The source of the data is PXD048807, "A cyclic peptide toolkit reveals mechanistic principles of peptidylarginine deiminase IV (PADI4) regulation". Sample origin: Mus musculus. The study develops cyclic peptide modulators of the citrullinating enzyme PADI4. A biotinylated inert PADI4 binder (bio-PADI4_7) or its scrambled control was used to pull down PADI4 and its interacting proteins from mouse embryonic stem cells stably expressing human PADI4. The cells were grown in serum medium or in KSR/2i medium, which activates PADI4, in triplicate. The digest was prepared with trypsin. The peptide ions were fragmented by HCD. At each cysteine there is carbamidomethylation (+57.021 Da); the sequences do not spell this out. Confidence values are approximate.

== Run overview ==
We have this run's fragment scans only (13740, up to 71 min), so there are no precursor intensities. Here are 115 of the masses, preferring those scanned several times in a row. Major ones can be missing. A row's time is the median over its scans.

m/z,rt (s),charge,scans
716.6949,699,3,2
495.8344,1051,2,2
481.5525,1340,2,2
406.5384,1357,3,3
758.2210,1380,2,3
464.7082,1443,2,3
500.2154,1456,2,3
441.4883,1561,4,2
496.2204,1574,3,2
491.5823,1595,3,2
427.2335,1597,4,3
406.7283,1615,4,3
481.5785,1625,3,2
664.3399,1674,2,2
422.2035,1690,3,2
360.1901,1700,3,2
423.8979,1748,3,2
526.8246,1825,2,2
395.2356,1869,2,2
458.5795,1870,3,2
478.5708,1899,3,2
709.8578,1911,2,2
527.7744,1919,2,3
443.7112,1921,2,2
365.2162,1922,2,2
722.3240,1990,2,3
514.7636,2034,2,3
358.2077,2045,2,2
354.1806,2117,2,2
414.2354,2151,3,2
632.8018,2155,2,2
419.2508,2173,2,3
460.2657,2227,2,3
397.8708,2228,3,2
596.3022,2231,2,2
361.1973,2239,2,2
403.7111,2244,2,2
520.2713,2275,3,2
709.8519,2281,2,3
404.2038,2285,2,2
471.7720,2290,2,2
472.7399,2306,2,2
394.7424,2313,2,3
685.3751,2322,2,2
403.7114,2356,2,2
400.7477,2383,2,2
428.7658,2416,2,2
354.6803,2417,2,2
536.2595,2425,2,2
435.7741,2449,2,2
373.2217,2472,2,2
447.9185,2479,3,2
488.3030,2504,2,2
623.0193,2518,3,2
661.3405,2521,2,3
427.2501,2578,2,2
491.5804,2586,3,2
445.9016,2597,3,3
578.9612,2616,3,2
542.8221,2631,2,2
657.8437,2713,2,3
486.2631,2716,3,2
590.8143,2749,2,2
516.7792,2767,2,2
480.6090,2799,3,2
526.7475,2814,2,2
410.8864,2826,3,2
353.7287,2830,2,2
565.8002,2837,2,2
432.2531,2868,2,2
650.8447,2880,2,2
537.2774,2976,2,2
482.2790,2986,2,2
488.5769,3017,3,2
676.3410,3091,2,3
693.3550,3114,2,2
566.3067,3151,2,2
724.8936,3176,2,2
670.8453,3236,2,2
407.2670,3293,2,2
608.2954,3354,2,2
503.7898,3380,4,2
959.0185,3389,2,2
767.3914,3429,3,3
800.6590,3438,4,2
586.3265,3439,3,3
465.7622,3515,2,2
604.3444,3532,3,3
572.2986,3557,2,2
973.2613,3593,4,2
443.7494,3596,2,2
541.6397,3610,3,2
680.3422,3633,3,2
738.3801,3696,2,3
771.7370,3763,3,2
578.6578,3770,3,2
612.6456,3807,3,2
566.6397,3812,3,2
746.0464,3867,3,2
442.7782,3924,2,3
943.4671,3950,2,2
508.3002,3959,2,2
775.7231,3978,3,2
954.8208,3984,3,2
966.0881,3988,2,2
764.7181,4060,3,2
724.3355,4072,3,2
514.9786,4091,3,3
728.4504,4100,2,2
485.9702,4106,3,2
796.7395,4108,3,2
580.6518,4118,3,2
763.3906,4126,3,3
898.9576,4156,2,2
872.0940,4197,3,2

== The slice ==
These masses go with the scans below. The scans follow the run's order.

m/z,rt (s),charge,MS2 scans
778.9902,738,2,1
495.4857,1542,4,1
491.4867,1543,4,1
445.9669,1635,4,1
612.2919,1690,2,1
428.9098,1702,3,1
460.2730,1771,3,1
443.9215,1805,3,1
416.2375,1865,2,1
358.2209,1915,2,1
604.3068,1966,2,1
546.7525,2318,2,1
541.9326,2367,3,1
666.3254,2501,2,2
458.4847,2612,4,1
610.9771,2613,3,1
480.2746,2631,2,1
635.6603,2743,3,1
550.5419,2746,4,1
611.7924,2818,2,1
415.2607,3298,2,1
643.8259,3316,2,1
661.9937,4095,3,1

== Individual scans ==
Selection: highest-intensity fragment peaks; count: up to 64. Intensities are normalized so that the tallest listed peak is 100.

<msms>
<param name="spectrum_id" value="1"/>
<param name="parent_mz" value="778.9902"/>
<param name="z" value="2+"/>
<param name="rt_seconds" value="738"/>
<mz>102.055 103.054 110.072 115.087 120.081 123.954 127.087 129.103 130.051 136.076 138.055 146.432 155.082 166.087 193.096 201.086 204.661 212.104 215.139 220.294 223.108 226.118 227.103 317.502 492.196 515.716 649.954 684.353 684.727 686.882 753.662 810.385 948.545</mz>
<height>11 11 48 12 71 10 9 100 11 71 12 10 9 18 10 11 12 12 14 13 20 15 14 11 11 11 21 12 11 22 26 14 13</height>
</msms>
What each peak is: no assignments
Proposed peptide: no confident match

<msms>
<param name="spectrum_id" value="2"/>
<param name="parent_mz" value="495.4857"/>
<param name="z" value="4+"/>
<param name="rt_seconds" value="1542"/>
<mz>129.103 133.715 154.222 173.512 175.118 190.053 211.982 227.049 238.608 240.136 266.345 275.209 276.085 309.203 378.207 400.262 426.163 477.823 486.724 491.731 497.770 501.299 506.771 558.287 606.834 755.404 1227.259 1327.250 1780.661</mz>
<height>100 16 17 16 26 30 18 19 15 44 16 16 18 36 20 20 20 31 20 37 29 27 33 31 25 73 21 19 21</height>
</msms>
What each peak is: y(1) 175.12, y(6)++ 378.21, y(3) 400.26, y(8)-H2O++ 497.77, y(8)++ 506.77, y(10)++ 606.83, y(6) 755.40
Proposed peptide: CM[Oxidation]DSKETVEKPEEKPR
Assignment confidence: probable

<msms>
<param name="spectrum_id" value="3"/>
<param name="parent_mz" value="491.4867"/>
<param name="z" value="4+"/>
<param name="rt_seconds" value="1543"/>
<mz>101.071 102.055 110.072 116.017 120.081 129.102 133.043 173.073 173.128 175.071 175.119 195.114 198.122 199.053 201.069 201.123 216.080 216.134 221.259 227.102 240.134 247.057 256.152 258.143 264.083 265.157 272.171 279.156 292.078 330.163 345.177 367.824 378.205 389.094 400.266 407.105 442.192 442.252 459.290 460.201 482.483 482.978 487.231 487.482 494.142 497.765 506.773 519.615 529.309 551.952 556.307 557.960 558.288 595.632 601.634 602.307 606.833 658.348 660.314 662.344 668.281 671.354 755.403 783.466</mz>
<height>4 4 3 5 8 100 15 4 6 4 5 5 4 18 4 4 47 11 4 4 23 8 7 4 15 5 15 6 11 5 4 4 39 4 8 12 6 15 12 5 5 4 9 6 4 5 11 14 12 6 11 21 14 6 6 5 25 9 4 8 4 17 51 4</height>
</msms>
Against scan 2, the neutral mass is about 16.00 Da lighter. The peaks in common include scan 2's y(1), y(3), y(6), y(6)++, y(8)++ and y(10)++.
What each peak is: imm(E) 102.06, a(1) 133.04, int. TV-CO 173.13, y(1) 175.12, int. SK-H2O 198.12, int. TV 201.12, int. SK 216.13, int. PE 227.10, int. KE-H2O 240.13, y(4)-H2O++ 256.15, int. KE 258.14, a(2) 264.08, y(4)++ 265.16, y(2) 272.17, b(2) 292.08, int. ETV 330.16, int. SKE 345.18, y(6)++ 378.21, b(3)-H2O 389.09, y(3) 400.27, b(3) 407.11, y(7)++ 442.25, int. DSKE 460.20, p-NH3++++ 487.23, p-NH3++++ M+1 487.48, b(4) 494.14, y(8)-H2O++ 497.77, y(8)++ 506.77, y(13)+++ 519.62, y(4) 529.31, y(9)++ 556.31, y(14)+++ 557.96, y(15)+++ 601.63, y(10)++ 606.83, y(5) 658.35, y(11)-H2O++ 662.34, y(11)++ 671.35, y(6) 755.40
Proposed peptide: CMDSKETVEKPEEKPR
Assignment confidence: confident

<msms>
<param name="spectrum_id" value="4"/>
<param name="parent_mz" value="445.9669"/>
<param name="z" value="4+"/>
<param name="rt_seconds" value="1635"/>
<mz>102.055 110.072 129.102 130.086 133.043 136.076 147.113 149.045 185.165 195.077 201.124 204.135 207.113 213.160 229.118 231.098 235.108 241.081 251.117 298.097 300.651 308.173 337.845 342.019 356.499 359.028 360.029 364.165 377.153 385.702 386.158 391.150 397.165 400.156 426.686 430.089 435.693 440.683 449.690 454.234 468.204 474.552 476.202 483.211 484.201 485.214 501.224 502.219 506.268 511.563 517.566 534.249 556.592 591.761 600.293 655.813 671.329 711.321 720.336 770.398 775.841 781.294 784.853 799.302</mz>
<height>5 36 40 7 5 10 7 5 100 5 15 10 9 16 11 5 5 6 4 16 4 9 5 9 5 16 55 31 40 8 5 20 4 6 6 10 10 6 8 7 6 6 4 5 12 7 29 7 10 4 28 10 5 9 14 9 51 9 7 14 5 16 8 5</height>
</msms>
What each peak is: imm(E) 102.06, imm(H) 110.07, y(1)-H2O 129.10, y(1)-NH3 130.09, imm(C(cam)) 133.04, y(1) 147.11, a(2) 185.17, int. VE-CO 201.12, y(2) 204.14, b(2) 213.16, int. VE 229.12, y(4)++ 251.12, int. CH 298.10, y(5)++ 300.65, int. HVA 308.17, y(9)+++ 356.50, y(3) 364.17, y(7)++ 385.70, int. CHV 397.17, y(8)++ 454.23, int. CHVA 468.20, y(4)-H2O 483.21, y(4)-NH3 484.20, y(4) 501.22, int. EEKD 502.22, y(9)++ 534.25, y(14)+++ 556.59, y(10)++ 591.76, y(5) 600.29, y(11)++ 655.81, y(6) 671.33, y(12)-H2O++ 711.32, y(12)++ 720.34, y(7) 770.40, y(13)-H2O++ 775.84, y(13)++ 784.85
Proposed peptide: LVEEKDCHVAVHCGK
Assignment confidence: confident

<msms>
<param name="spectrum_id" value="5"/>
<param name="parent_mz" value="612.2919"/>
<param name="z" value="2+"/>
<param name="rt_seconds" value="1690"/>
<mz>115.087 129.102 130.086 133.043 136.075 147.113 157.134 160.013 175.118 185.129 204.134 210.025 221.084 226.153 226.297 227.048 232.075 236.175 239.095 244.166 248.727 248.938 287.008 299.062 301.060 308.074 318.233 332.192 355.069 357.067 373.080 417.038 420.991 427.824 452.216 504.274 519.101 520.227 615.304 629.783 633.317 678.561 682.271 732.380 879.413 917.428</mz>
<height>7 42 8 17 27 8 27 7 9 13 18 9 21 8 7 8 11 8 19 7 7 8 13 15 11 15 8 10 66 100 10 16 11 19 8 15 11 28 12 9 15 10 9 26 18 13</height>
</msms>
What each peak is: y(1)-H2O 129.10, y(1)-NH3 130.09, imm(C(cam)) 133.04, y(1) 147.11, a(2) 157.13, b(2) 185.13, y(2) 204.13, y(3) 332.19, y(5) 504.27, y(9)++ 520.23, y(6)-H2O 615.30, y(6) 633.32, y(7) 732.38, y(8) 879.41
Proposed peptide: LACM[Oxidation]VETAQGK
Assignment confidence: confident

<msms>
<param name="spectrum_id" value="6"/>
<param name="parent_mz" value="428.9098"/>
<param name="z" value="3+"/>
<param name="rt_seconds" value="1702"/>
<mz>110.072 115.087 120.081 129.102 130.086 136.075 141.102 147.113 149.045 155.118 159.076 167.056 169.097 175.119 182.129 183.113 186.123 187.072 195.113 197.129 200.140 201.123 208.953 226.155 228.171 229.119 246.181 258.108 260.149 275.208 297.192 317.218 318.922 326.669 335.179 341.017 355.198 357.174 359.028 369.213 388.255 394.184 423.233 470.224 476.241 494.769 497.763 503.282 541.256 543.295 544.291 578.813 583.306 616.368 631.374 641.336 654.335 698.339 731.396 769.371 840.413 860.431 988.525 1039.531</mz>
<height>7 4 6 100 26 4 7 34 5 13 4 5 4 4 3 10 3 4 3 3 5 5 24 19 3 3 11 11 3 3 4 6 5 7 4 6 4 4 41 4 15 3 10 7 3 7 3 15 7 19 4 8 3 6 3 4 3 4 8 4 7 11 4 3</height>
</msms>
What each peak is: y(1)-H2O 129.10, y(1)-NH3 130.09, y(1) 147.11, b(2)-H2O 182.13, b(2)-NH3 183.11, b(2) 200.14, y(2)-H2O 228.17, y(2) 246.18, int. DAA 258.11, b(3) 297.19, y(3) 317.22, b(6)-NH3++ 326.67, b(6)++ 335.18, int. PKE 355.20, int. DAAV 357.17, y(4) 388.26, p-NH3+++ 423.23, int. PKED 470.22, b(9)-NH3++ 476.24, y(9)++ 494.77, y(5) 503.28, y(10)++ 543.30, y(11)++ 578.81, int. PKEDI 583.31, y(6) 616.37, int. PKEDID 698.34, y(7) 731.40, y(8) 860.43, y(9) 988.53, b(10) 1039.53
Proposed peptide: KAPKEDIDAAVK
Assignment confidence: confident

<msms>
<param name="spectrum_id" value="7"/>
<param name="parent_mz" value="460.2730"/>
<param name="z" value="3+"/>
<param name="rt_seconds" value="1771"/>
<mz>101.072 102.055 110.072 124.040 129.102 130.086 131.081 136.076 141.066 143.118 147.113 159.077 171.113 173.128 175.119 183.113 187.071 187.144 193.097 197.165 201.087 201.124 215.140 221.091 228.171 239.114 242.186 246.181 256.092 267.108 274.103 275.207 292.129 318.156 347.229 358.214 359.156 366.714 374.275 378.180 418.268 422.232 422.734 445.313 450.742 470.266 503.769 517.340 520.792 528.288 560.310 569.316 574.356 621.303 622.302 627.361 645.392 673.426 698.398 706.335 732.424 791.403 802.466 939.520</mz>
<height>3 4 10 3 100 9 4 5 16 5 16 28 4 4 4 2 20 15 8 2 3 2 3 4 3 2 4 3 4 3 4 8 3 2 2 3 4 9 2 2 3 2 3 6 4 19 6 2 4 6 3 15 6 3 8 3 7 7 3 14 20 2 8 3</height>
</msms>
What each peak is: imm(E) 102.06, imm(H) 110.07, y(1)-H2O 129.10, y(1)-NH3 130.09, y(1) 147.11, y(4)-NH3++ 201.12, y(2)-H2O 228.17, b(2) 242.19, y(2) 246.18, y(3) 347.23, y(4) 418.27, b(8)-H2O++ 422.73, y(9)++ 470.27, y(10)++ 520.79, y(11)++ 569.32, int. PTHEGV 621.30, y(7) 673.43, y(8) 802.47, y(9) 939.52
Proposed peptide: LKPTHEGVVATVK
Assignment confidence: confident

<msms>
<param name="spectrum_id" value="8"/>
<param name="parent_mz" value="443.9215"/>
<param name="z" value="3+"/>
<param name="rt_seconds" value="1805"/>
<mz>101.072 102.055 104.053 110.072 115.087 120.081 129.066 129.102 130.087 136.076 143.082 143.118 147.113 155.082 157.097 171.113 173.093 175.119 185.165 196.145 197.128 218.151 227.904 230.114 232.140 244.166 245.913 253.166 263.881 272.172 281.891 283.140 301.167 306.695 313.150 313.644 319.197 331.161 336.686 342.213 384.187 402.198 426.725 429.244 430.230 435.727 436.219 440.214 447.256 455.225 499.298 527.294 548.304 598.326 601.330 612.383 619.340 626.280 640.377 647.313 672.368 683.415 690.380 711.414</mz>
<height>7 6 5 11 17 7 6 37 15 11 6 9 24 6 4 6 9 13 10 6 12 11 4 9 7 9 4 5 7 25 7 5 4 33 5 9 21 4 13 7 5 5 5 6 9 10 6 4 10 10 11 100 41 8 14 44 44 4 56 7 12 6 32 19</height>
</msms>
What each peak is: imm(Q) 101.07, imm(E) 102.06, int. AA-CO 115.09, int. AG 129.07, y(1)-H2O 129.10, y(1)-NH3 130.09, int. AA 143.08, int. GI-CO 143.12, y(1) 147.11, int. AT-H2O 155.08, int. GI 171.11, int. AT 173.09, y(2) 218.15, int. TQ 230.11, b(2)-NH3 253.17, y(6)-H2O++ 301.17, int. TQT-H2O 313.15, y(3) 319.20, int. TQT 331.16, y(7)-H2O++ 336.69, int. ATQT 402.20, y(4)-H2O 429.24, y(4)-NH3 430.23, y(4) 447.26, a(5) 499.30, b(5) 527.29, y(5) 548.30, y(6)-H2O 601.33, a(6) 612.38, y(6) 619.34, b(6) 640.38, y(7)-H2O 672.37, y(7) 690.38, b(7) 711.41
Proposed peptide: LREAGIAATQTAK
Assignment confidence: confident

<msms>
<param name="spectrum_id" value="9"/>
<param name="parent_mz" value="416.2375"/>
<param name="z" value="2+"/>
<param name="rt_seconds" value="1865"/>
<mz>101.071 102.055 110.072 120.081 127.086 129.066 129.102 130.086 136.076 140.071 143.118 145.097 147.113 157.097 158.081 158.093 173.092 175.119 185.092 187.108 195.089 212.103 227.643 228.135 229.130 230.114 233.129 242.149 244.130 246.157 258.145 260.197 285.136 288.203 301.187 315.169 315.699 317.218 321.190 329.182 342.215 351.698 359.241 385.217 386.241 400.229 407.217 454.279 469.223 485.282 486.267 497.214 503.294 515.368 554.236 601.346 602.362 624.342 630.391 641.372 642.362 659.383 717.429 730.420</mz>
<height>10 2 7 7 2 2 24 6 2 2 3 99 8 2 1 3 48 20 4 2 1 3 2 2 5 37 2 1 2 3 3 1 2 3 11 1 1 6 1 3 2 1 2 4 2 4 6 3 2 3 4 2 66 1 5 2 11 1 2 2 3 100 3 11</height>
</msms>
What each peak is: int. AG-CO 101.07, int. AG 129.07, int. GV-CO 129.10, a(2) 145.10, int. GV 157.10, y(1)-NH3 158.09, b(2) 173.09, y(1) 175.12, int. VS 187.11, b(3)-H2O 212.10, int. AGV 228.14, y(2)-NH3 229.13, b(3) 230.11, int. GLA 242.15, int. GVS 244.13, y(2) 246.16, int. SGL 258.15, a(4) 301.19, int. AGVS 315.17, y(7)-H2O++ 321.19, b(4) 329.18, y(3)-NH3 342.22, y(3) 359.24, y(5)-H2O 485.28, y(5)-NH3 486.27, y(5) 503.29, y(6) 602.36, y(7)-H2O 641.37, y(7)-NH3 642.36, y(7) 659.38, y(8) 730.42
Proposed peptide: TAGVSGLAR
Assignment confidence: confident

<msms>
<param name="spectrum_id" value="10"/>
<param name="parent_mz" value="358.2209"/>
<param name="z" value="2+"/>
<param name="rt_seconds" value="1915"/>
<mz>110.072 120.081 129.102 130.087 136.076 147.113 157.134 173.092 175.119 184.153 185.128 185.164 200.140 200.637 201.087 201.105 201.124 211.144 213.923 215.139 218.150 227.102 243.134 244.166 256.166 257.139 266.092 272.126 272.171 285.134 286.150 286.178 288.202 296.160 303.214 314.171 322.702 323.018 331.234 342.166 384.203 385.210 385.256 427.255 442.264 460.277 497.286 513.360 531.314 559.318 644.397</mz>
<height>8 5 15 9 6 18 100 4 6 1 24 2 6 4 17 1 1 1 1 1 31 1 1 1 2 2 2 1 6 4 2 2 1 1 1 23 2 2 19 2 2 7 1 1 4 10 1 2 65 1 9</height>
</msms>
What each peak is: y(1)-H2O 129.10, y(1)-NH3 130.09, y(1) 147.11, a(2) 157.13, int. AE-CO 173.09, b(2) 185.13, y(2)-H2O 200.14, int. AE 201.09, y(2)-NH3 201.12, int. EI-CO 215.14, y(2) 218.15, int. EI 243.13, b(3) 256.17, int. LAE-H2O 296.16, int. LAE 314.17, y(6)++ 322.70, y(3) 331.23, b(4) 385.21, int. LAEI 427.26, y(4)-H2O 442.26, y(4) 460.28, y(5) 531.31, y(6) 644.40
Proposed peptide: ALAEIAK
Assignment confidence: confident

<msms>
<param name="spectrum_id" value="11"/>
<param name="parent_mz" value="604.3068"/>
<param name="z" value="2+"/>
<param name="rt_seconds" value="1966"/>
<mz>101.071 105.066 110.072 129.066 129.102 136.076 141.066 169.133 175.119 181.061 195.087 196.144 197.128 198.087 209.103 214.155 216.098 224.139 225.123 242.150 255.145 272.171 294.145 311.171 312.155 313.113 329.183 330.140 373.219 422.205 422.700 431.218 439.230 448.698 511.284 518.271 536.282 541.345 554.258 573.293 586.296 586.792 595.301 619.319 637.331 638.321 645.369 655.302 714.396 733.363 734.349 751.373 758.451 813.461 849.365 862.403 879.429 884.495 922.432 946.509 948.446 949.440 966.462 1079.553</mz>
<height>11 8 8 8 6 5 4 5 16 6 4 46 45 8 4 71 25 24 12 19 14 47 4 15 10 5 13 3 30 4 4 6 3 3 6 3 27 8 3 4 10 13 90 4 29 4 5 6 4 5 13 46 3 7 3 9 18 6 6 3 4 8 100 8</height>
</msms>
What each peak is: a(1) 101.07, imm(Y) 136.08, y(1) 175.12, int. SQ-H2O 198.09, a(2) 214.16, int. SQ 216.10, b(2)-H2O 224.14, b(2)-NH3 225.12, b(2) 242.15, y(2)-NH3 255.15, y(2) 272.17, b(3)-H2O 311.17, b(3)-NH3 312.16, b(3) 329.18, int. SQN 330.14, y(3) 373.22, y(7)-H2O++ 431.22, b(4)-H2O 439.23, y(4)-H2O 518.27, y(4) 536.28, b(5)-NH3 554.26, p-H2O++ 595.30, y(5)-H2O 619.32, y(5) 637.33, b(6)-NH3 655.30, y(6)-H2O 733.36, y(6)-NH3 734.35, y(6) 751.37, y(7)-NH3 862.40, y(7) 879.43, y(8)-H2O 948.45, y(8)-NH3 949.44, y(8) 966.46, y(9) 1079.55
Proposed peptide: QLSQNTYTPR
Assignment confidence: confident

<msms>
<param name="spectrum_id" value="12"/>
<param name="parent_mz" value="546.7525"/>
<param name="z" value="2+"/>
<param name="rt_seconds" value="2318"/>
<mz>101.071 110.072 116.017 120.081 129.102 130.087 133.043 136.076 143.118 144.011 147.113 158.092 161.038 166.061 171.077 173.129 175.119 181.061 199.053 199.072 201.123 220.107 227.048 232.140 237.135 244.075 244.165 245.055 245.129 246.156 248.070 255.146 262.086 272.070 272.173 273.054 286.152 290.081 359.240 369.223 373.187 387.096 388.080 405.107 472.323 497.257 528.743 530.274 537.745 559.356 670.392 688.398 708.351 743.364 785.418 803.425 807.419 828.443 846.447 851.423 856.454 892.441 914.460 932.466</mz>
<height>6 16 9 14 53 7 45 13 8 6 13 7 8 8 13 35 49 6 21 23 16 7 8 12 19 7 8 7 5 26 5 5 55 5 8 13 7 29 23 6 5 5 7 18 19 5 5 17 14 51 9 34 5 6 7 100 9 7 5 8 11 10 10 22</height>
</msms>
What each peak is: a(1) 133.04, y(1)-NH3 158.09, int. SL-CO 173.13, y(1) 175.12, int. SL 201.12, y(2) 246.16, a(2) 262.09, b(2)-H2O 272.07, b(2) 290.08, y(3) 359.24, b(3)-H2O 387.10, b(3) 405.11, y(4) 472.32, p-H2O++ 537.75, y(5) 559.36, y(6)-H2O 670.39, y(6) 688.40, y(7)-H2O 785.42, y(7) 803.43, y(8)-H2O 914.46, y(8) 932.47
Proposed peptide: CEDESLLAR
Assignment confidence: confident

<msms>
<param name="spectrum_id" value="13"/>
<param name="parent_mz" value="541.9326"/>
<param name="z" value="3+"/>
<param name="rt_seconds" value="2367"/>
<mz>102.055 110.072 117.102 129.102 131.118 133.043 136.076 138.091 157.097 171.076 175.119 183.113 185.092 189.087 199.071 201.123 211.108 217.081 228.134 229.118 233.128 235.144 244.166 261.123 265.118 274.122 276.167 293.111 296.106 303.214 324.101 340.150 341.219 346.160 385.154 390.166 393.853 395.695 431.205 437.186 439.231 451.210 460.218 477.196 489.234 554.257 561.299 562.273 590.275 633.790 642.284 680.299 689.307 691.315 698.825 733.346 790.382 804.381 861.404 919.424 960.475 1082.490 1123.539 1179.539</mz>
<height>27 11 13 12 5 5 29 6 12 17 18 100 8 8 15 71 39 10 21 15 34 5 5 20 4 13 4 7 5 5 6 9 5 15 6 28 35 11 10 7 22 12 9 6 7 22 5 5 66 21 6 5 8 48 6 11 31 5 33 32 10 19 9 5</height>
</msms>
What each peak is: imm(E) 102.06, imm(C(cam)) 133.04, imm(Y) 136.08, y(1) 175.12, b(2)-NH3 211.11, b(2) 228.13, y(2) 303.21, b(3) 341.22, y(8)++ 431.21, y(4) 561.30, y(10)++ 562.27, y(11)++ 642.28, y(12)++ 698.83, y(6) 733.35, y(7) 804.38, y(8) 861.40, y(9) 960.48, y(10) 1123.54
Proposed peptide: VQLCYVGAGDEEKR
Assignment confidence: confident
Likely interfering peptide: EVESPYEVHDYTR, charge 3, m/z 541.91; its peaks: b(2) 229.12, y(2) 276.17, y(3) 439.23, y(4) 554.26, y(5) 691.32, y(6) 790.38, y(7) 919.42, y(8) 1082.49, y(9) 1179.54

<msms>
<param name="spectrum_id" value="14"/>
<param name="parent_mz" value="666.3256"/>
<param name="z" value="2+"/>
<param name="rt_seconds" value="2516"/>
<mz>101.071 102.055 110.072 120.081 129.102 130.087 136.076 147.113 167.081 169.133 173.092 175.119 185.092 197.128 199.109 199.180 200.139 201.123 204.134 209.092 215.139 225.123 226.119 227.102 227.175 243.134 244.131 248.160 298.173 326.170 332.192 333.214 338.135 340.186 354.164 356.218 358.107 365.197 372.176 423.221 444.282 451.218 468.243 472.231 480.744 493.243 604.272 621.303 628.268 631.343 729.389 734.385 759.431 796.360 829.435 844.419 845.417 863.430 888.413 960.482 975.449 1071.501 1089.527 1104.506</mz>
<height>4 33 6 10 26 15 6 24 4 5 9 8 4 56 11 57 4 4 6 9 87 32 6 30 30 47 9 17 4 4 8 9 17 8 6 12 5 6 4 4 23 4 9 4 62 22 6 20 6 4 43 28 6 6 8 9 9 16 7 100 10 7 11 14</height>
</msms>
What each peak is: imm(Q) 101.07, a(1) 102.06, y(1)-H2O 129.10, y(1)-NH3 130.09, y(1) 147.11, int. EP-CO 199.11, int. EP-H2O 209.09, a(2) 215.14, b(2)-H2O 225.12, int. EP 227.10, b(2) 243.13, y(3) 333.21, int. LEP 340.19, b(3)-H2O 354.16, b(3) 372.18, b(4)-H2O 451.22, int. PELQ 468.24, y(8)-NH3++ 472.23, y(8)++ 480.74, y(4) 493.24, y(5)-NH3 604.27, y(5) 621.30, y(6) 734.39, y(7)-H2O 845.42, y(7) 863.43, y(8) 960.48, y(9) 1089.53
Proposed peptide: ELEPELQCSVK
Assignment confidence: probable

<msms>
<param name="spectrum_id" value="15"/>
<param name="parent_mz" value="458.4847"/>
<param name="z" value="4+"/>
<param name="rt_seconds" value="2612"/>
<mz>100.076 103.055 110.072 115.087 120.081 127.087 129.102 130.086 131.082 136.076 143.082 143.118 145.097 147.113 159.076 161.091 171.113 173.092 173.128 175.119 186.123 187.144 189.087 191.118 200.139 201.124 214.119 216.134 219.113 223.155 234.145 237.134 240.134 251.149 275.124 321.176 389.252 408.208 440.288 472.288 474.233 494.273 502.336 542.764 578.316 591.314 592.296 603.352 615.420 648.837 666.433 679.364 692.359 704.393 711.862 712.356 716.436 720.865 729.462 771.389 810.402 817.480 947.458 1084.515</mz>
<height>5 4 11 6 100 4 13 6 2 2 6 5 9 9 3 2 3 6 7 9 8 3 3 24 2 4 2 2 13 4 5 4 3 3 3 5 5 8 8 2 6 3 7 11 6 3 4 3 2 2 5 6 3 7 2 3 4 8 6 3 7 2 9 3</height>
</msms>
What each peak is: imm(H) 110.07, int. AA-CO 115.09, imm(F) 120.08, y(1)-H2O 129.10, y(1)-NH3 130.09, int. TG-CO 131.08, int. AA 143.08, int. GL-CO 143.12, int. AT-CO 145.10, y(1) 147.11, int. TG 159.08, y(3)++ 161.09, int. GL 171.11, int. AT 173.09, int. SL-CO 173.13, a(2) 191.12, int. SL 201.12, y(2)-H2O 216.13, b(2) 219.11, y(2) 234.15, int. VH 237.13, int. HH 275.12, y(3) 321.18, y(4) 408.21, y(9)++ 474.23, y(10)++ 542.76, y(6) 578.32, y(11)++ 592.30, y(12)++ 648.84, y(7) 679.36, y(13)++ 692.36, y(14)-H2O++ 711.86, b(14)++ 712.36, y(14)++ 720.87, y(15)++ 771.39, y(8) 810.40, y(9) 947.46, y(10) 1084.52
Proposed peptide: FAATGSLVHHMTGLSSSK
Assignment confidence: confident

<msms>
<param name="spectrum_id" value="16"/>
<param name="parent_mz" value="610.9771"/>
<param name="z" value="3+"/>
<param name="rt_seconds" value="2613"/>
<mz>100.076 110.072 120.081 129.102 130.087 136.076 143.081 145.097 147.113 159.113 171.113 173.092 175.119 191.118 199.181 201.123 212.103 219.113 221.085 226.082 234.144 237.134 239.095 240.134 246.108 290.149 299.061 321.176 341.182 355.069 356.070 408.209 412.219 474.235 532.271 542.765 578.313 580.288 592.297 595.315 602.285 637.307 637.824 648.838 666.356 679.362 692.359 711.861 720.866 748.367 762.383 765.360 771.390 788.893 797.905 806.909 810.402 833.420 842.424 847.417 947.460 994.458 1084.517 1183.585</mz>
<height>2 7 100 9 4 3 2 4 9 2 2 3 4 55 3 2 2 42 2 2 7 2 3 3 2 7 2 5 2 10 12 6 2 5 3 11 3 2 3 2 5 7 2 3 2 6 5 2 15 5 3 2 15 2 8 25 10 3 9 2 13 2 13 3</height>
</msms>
Same neutral mass as scan 15, at another charge and at about the same time. Recurring here: scan 15's y(9)++, y(10), y(10)++, y(11)++, y(12)++, y(13)++, y(14)++ and y(15)++.
What each peak is: imm(H) 110.07, imm(F) 120.08, y(1)-H2O 129.10, y(1)-NH3 130.09, int. AA 143.08, int. AT-CO 145.10, y(1) 147.11, int. GL 171.11, int. AT 173.09, a(2) 191.12, int. SL 201.12, b(2) 219.11, y(2) 234.14, int. VH 237.13, int. TGS 246.11, b(3) 290.15, y(3) 321.18, y(4) 408.21, y(9)++ 474.24, y(10)++ 542.77, y(6) 578.31, y(11)++ 592.30, y(12)++ 648.84, y(7) 679.36, y(13)++ 692.36, y(14)-H2O++ 711.86, y(14)++ 720.87, y(15)-H2O++ 762.38, y(15)++ 771.39, y(16)-H2O++ 797.91, y(16)++ 806.91, y(8) 810.40, y(17)-H2O++ 833.42, y(17)++ 842.42, y(9) 947.46, y(10) 1084.52, y(11) 1183.59
Proposed peptide: FAATGSLVHHMTGLSSSK
Assignment confidence: confident

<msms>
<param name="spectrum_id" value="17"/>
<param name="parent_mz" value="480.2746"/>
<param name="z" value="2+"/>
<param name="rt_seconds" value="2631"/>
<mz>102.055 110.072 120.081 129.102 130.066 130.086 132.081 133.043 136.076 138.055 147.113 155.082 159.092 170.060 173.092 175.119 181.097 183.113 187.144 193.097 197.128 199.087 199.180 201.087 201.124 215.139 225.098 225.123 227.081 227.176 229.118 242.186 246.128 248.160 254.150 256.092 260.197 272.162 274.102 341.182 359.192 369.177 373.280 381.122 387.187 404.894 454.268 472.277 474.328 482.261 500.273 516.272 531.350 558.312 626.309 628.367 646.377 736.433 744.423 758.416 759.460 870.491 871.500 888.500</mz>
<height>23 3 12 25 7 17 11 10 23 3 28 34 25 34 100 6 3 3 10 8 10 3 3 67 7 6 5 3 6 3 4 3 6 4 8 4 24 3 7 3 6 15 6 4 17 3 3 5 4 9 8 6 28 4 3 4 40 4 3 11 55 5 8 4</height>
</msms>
What each peak is: imm(E) 102.06, y(1)-H2O 129.10, y(1)-NH3 130.09, y(1) 147.11, a(2) 173.09, int. TI-CO 187.14, int. TI-H2O 197.13, int. IL-CO 199.18, b(2) 201.09, int. LD-CO 201.12, int. TI 215.14, int. IL 227.18, int. LD 229.12, y(2)-H2O 242.19, int. GTI-H2O 254.15, int. DGT-H2O 256.09, y(2) 260.20, int. GTI 272.16, int. DGT 274.10, y(3) 373.28, int. LDGT 387.19, y(4) 474.33, y(5) 531.35, y(6)-H2O 628.37, y(6) 646.38, y(7) 759.46, y(8)-H2O 870.49, y(8) 888.50
Proposed peptide: AELDGTILK
Assignment confidence: confident

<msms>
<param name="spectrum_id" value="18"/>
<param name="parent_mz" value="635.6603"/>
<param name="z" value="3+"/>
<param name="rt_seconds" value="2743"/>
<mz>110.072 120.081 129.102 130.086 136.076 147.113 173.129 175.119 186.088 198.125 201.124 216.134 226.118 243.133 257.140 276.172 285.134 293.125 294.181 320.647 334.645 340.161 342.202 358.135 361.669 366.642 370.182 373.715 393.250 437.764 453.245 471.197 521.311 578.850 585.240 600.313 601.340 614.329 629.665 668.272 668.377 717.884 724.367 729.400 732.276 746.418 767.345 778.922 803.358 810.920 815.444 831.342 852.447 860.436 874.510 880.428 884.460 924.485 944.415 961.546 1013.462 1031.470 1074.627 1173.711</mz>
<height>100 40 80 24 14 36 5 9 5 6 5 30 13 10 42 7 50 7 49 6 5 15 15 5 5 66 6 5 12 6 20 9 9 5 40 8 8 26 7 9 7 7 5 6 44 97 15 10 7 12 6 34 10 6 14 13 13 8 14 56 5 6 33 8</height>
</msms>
What each peak is: imm(H) 110.07, imm(F) 120.08, y(1)-H2O 129.10, y(1)-NH3 130.09, y(1) 147.11, int. IS-CO 173.13, int. PQ-CO 198.13, int. IS 201.12, int. SK 216.13, int. PQ 226.12, a(2) 257.14, y(2)-H2O 276.17, b(2) 285.13, b(5)++ 293.13, y(2) 294.18, int. PQN 340.16, b(6)-NH3++ 358.14, b(6)++ 366.64, y(6)++ 373.72, y(7)++ 437.76, int. PQNL 453.25, b(4) 471.20, y(4) 521.31, y(10)-NH3++ 578.85, b(5) 585.24, int. PQNLF 600.31, p-CH4SO+++ 614.33, p-H2O+++ 629.67, y(12)++ 717.88, y(6)-NH3 729.40, b(6) 732.28, y(6) 746.42, b(7)-CH4SO 767.35, y(14)-CH4SO++ 778.92, y(14)++ 810.92, b(7) 831.34, y(7) 874.51, b(8)-CH4SO 880.43, y(15)++ 884.46, b(8) 944.42, y(8) 961.55, b(9)-H2O 1013.46, b(9) 1031.47, y(9) 1074.63, y(10) 1173.71
Proposed peptide: HFGENM[Oxidation]VISKPQNLFK
Assignment confidence: confident

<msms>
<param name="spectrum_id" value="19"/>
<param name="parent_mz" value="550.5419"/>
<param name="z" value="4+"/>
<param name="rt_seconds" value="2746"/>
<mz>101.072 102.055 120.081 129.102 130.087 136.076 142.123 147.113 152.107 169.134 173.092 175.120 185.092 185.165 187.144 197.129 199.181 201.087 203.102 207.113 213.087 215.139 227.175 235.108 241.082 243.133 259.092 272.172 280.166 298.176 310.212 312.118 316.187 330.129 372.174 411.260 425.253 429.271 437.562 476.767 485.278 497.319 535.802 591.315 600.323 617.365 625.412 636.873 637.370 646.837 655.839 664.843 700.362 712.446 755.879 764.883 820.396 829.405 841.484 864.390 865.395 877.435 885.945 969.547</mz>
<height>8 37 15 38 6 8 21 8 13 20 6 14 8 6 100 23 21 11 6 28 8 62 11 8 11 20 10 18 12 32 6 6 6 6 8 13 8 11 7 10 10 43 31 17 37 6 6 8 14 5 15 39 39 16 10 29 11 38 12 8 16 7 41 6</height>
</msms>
What each peak is: imm(Q) 101.07, imm(E) 102.06, int. EA-CO 173.09, y(1) 175.12, int. TT-H2O 185.09, a(2) 187.14, b(2)-H2O 197.13, int. II-CO 199.18, int. EA 201.09, int. TT 203.10, b(2) 215.14, int. II 227.18, int. EE-H2O 241.08, int. IE 243.13, int. EE 259.09, y(2) 272.17, b(3)-H2O 298.18, int. EEA-H2O 312.12, b(3) 316.19, int. EEA 330.13, int. IEE 372.17, b(4)-H2O 411.26, b(4) 429.27, y(8)-NH3++ 476.77, y(8)++ 485.28, y(4) 497.32, y(9)++ 535.80, y(10)-H2O++ 591.32, y(10)++ 600.32, y(5) 625.41, y(11)-H2O++ 655.84, y(11)++ 664.84, y(12)++ 700.36, y(6) 712.45, y(13)-H2O++ 755.88, y(13)++ 764.88, y(14)-H2O++ 820.40, y(14)++ 829.41, y(7) 841.48, y(15)-NH3++ 877.44, y(15)++ 885.95, y(8) 969.55
Proposed peptide: LTTIIEEAEETQESKPKPR
Assignment confidence: confident

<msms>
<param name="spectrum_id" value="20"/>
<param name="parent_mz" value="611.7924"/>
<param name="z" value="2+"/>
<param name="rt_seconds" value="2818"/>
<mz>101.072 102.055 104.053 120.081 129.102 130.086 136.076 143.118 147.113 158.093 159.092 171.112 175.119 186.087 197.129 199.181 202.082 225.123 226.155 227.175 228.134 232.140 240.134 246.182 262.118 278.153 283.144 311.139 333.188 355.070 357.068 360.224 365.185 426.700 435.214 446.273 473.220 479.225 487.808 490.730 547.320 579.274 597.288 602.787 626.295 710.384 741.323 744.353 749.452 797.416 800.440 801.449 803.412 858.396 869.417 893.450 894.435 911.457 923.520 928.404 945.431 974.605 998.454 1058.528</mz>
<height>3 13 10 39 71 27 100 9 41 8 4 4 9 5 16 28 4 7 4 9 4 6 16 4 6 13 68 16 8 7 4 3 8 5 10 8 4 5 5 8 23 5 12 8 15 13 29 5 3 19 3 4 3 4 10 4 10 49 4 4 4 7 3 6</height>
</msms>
What each peak is: imm(Q) 101.07, imm(E) 102.06, imm(M) 104.05, imm(F) 120.08, y(1)-H2O 129.10, y(1)-NH3 130.09, y(1) 147.11, a(2) 197.13, b(2) 225.12, y(2) 278.15, y(3) 365.19, y(7)-NH3++ 426.70, y(7)++ 435.21, b(8)++ 473.22, y(4) 479.23, y(8)-H2O++ 490.73, b(5)-H2O 579.27, b(5) 597.29, p-H2O++ 602.79, y(5) 626.30, y(6) 741.32, b(6) 744.35, b(7) 858.40, y(7) 869.42, b(8)-NH3 928.40, b(8) 945.43, y(8) 998.45
Proposed peptide: [Gln->pyro-Glu]-QLEKDFNSMK
Assignment confidence: confident

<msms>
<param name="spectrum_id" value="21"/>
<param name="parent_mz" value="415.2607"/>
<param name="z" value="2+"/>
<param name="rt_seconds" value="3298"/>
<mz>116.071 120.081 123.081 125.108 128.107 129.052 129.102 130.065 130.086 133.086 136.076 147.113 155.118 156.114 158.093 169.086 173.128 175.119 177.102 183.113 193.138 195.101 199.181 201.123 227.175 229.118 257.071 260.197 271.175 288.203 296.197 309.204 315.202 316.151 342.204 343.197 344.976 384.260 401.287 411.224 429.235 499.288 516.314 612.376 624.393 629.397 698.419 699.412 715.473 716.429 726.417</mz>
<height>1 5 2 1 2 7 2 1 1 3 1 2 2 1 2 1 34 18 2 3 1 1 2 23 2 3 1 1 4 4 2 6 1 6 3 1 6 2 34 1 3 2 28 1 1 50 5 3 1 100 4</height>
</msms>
What each peak is: y(1)-NH3 158.09, a(2) 173.13, y(1) 175.12, b(2)-H2O 183.11, int. LL-CO 199.18, b(2) 201.12, int. LL 227.18, int. LD 229.12, y(2)-NH3 271.18, y(2) 288.20, b(3)-H2O 296.20, y(5)++ 315.20, int. SLD 316.15, int. LDL 342.20, y(3)-NH3 384.26, y(3) 401.29, b(4)-H2O 411.22, b(4) 429.24, y(4)-NH3 499.29, y(4) 516.31, y(5)-NH3 612.38, y(5) 629.40, y(6)-H2O 698.42, y(6) 716.43
Proposed peptide: ISLDLLR
Assignment confidence: confident

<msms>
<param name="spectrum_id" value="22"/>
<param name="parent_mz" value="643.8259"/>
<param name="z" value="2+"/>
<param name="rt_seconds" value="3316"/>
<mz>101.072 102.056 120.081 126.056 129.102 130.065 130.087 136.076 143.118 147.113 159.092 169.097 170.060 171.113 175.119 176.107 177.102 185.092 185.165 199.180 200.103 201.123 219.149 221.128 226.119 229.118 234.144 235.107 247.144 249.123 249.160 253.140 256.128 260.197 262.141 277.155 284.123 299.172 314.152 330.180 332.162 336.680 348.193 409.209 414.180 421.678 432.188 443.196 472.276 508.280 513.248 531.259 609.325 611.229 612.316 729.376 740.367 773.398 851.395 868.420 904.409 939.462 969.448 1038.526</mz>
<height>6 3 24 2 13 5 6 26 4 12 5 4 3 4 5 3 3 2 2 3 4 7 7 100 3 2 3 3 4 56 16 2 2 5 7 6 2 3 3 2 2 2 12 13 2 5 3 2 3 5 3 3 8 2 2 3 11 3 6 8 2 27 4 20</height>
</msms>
What each peak is: imm(Q) 101.07, imm(F) 120.08, y(1)-H2O 129.10, y(1)-NH3 130.09, int. VA-CO 143.12, y(1) 147.11, int. VA 171.11, int. AQ 200.10, int. TV 201.12, int. FV-CO 219.15, a(2) 221.13, int. FV 247.14, b(2) 249.12, y(2) 262.14, int. VAQ 299.17, int. MTV-H2O 314.15, b(3)-H2O 330.18, int. MTV 332.16, b(3) 348.19, y(3) 409.21, y(4) 508.28, y(5) 609.33, y(6) 740.37, y(7)-NH3 851.40, y(7) 868.42, y(8) 939.46, y(9) 1038.53
Proposed peptide: TFVAQMTVFDK
Assignment confidence: confident

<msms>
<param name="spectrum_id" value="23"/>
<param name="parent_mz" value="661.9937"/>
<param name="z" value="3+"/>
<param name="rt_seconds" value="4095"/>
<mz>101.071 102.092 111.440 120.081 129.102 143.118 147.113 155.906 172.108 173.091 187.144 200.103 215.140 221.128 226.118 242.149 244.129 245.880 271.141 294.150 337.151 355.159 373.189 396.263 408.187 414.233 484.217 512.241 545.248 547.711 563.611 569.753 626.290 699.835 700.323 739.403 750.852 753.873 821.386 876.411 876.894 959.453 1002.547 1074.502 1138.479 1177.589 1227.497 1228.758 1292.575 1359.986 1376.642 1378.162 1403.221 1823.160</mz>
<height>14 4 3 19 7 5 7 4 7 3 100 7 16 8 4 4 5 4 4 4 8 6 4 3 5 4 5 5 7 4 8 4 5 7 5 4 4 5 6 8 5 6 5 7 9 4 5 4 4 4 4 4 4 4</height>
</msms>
What each peak is: imm(Q) 101.07, imm(F) 120.08, y(1)-H2O 129.10, y(1) 147.11, int. QA-CO 172.11, int. AT 173.09, a(2) 187.14, int. QA 200.10, b(2) 215.14, int. AAT-H2O 226.12, int. LQ 242.15, int. AAT 244.13, int. QAA 271.14, y(2) 294.15, y(3) 408.19, b(4) 414.23, y(7)++ 512.24, y(4) 545.25, y(8)++ 569.75, y(9)++ 626.29, y(10)++ 699.84, y(13)++ 821.39, y(6) 876.41, y(14)-NH3++ 876.89, y(8)-CH4SO 1074.50, y(8) 1138.48
Proposed peptide: TLQAATFLDFLW[Dioxidation]HNM[Oxidation]K
Assignment confidence: probable

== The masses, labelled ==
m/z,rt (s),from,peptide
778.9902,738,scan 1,unknown
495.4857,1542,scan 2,CM[Oxidation]DSKETVEKPEEKPR
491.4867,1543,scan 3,CMDSKETVEKPEEKPR
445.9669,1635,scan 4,LVEEKDCHVAVHCGK
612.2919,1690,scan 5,LACM[Oxidation]VETAQGK
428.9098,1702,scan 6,KAPKEDIDAAVK
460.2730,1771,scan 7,LKPTHEGVVATVK
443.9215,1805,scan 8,LREAGIAATQTAK
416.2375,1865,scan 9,TAGVSGLAR
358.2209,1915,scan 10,ALAEIAK
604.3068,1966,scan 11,QLSQNTYTPR
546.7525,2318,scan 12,CEDESLLAR
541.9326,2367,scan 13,VQLCYVGAGDEEKR
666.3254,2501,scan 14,ELEPELQCSVK
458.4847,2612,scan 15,FAATGSLVHHMTGLSSSK
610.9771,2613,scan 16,FAATGSLVHHMTGLSSSK
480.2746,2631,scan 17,AELDGTILK
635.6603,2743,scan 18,HFGENM[Oxidation]VISKPQNLFK
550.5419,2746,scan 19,LTTIIEEAEETQESKPKPR
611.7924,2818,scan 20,[Gln->pyro-Glu]-QLEKDFNSMK
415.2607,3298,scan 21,ISLDLLR
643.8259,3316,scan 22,TFVAQMTVFDK
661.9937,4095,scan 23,TLQAATFLDFLW[Dioxidation]HNM[Oxidation]K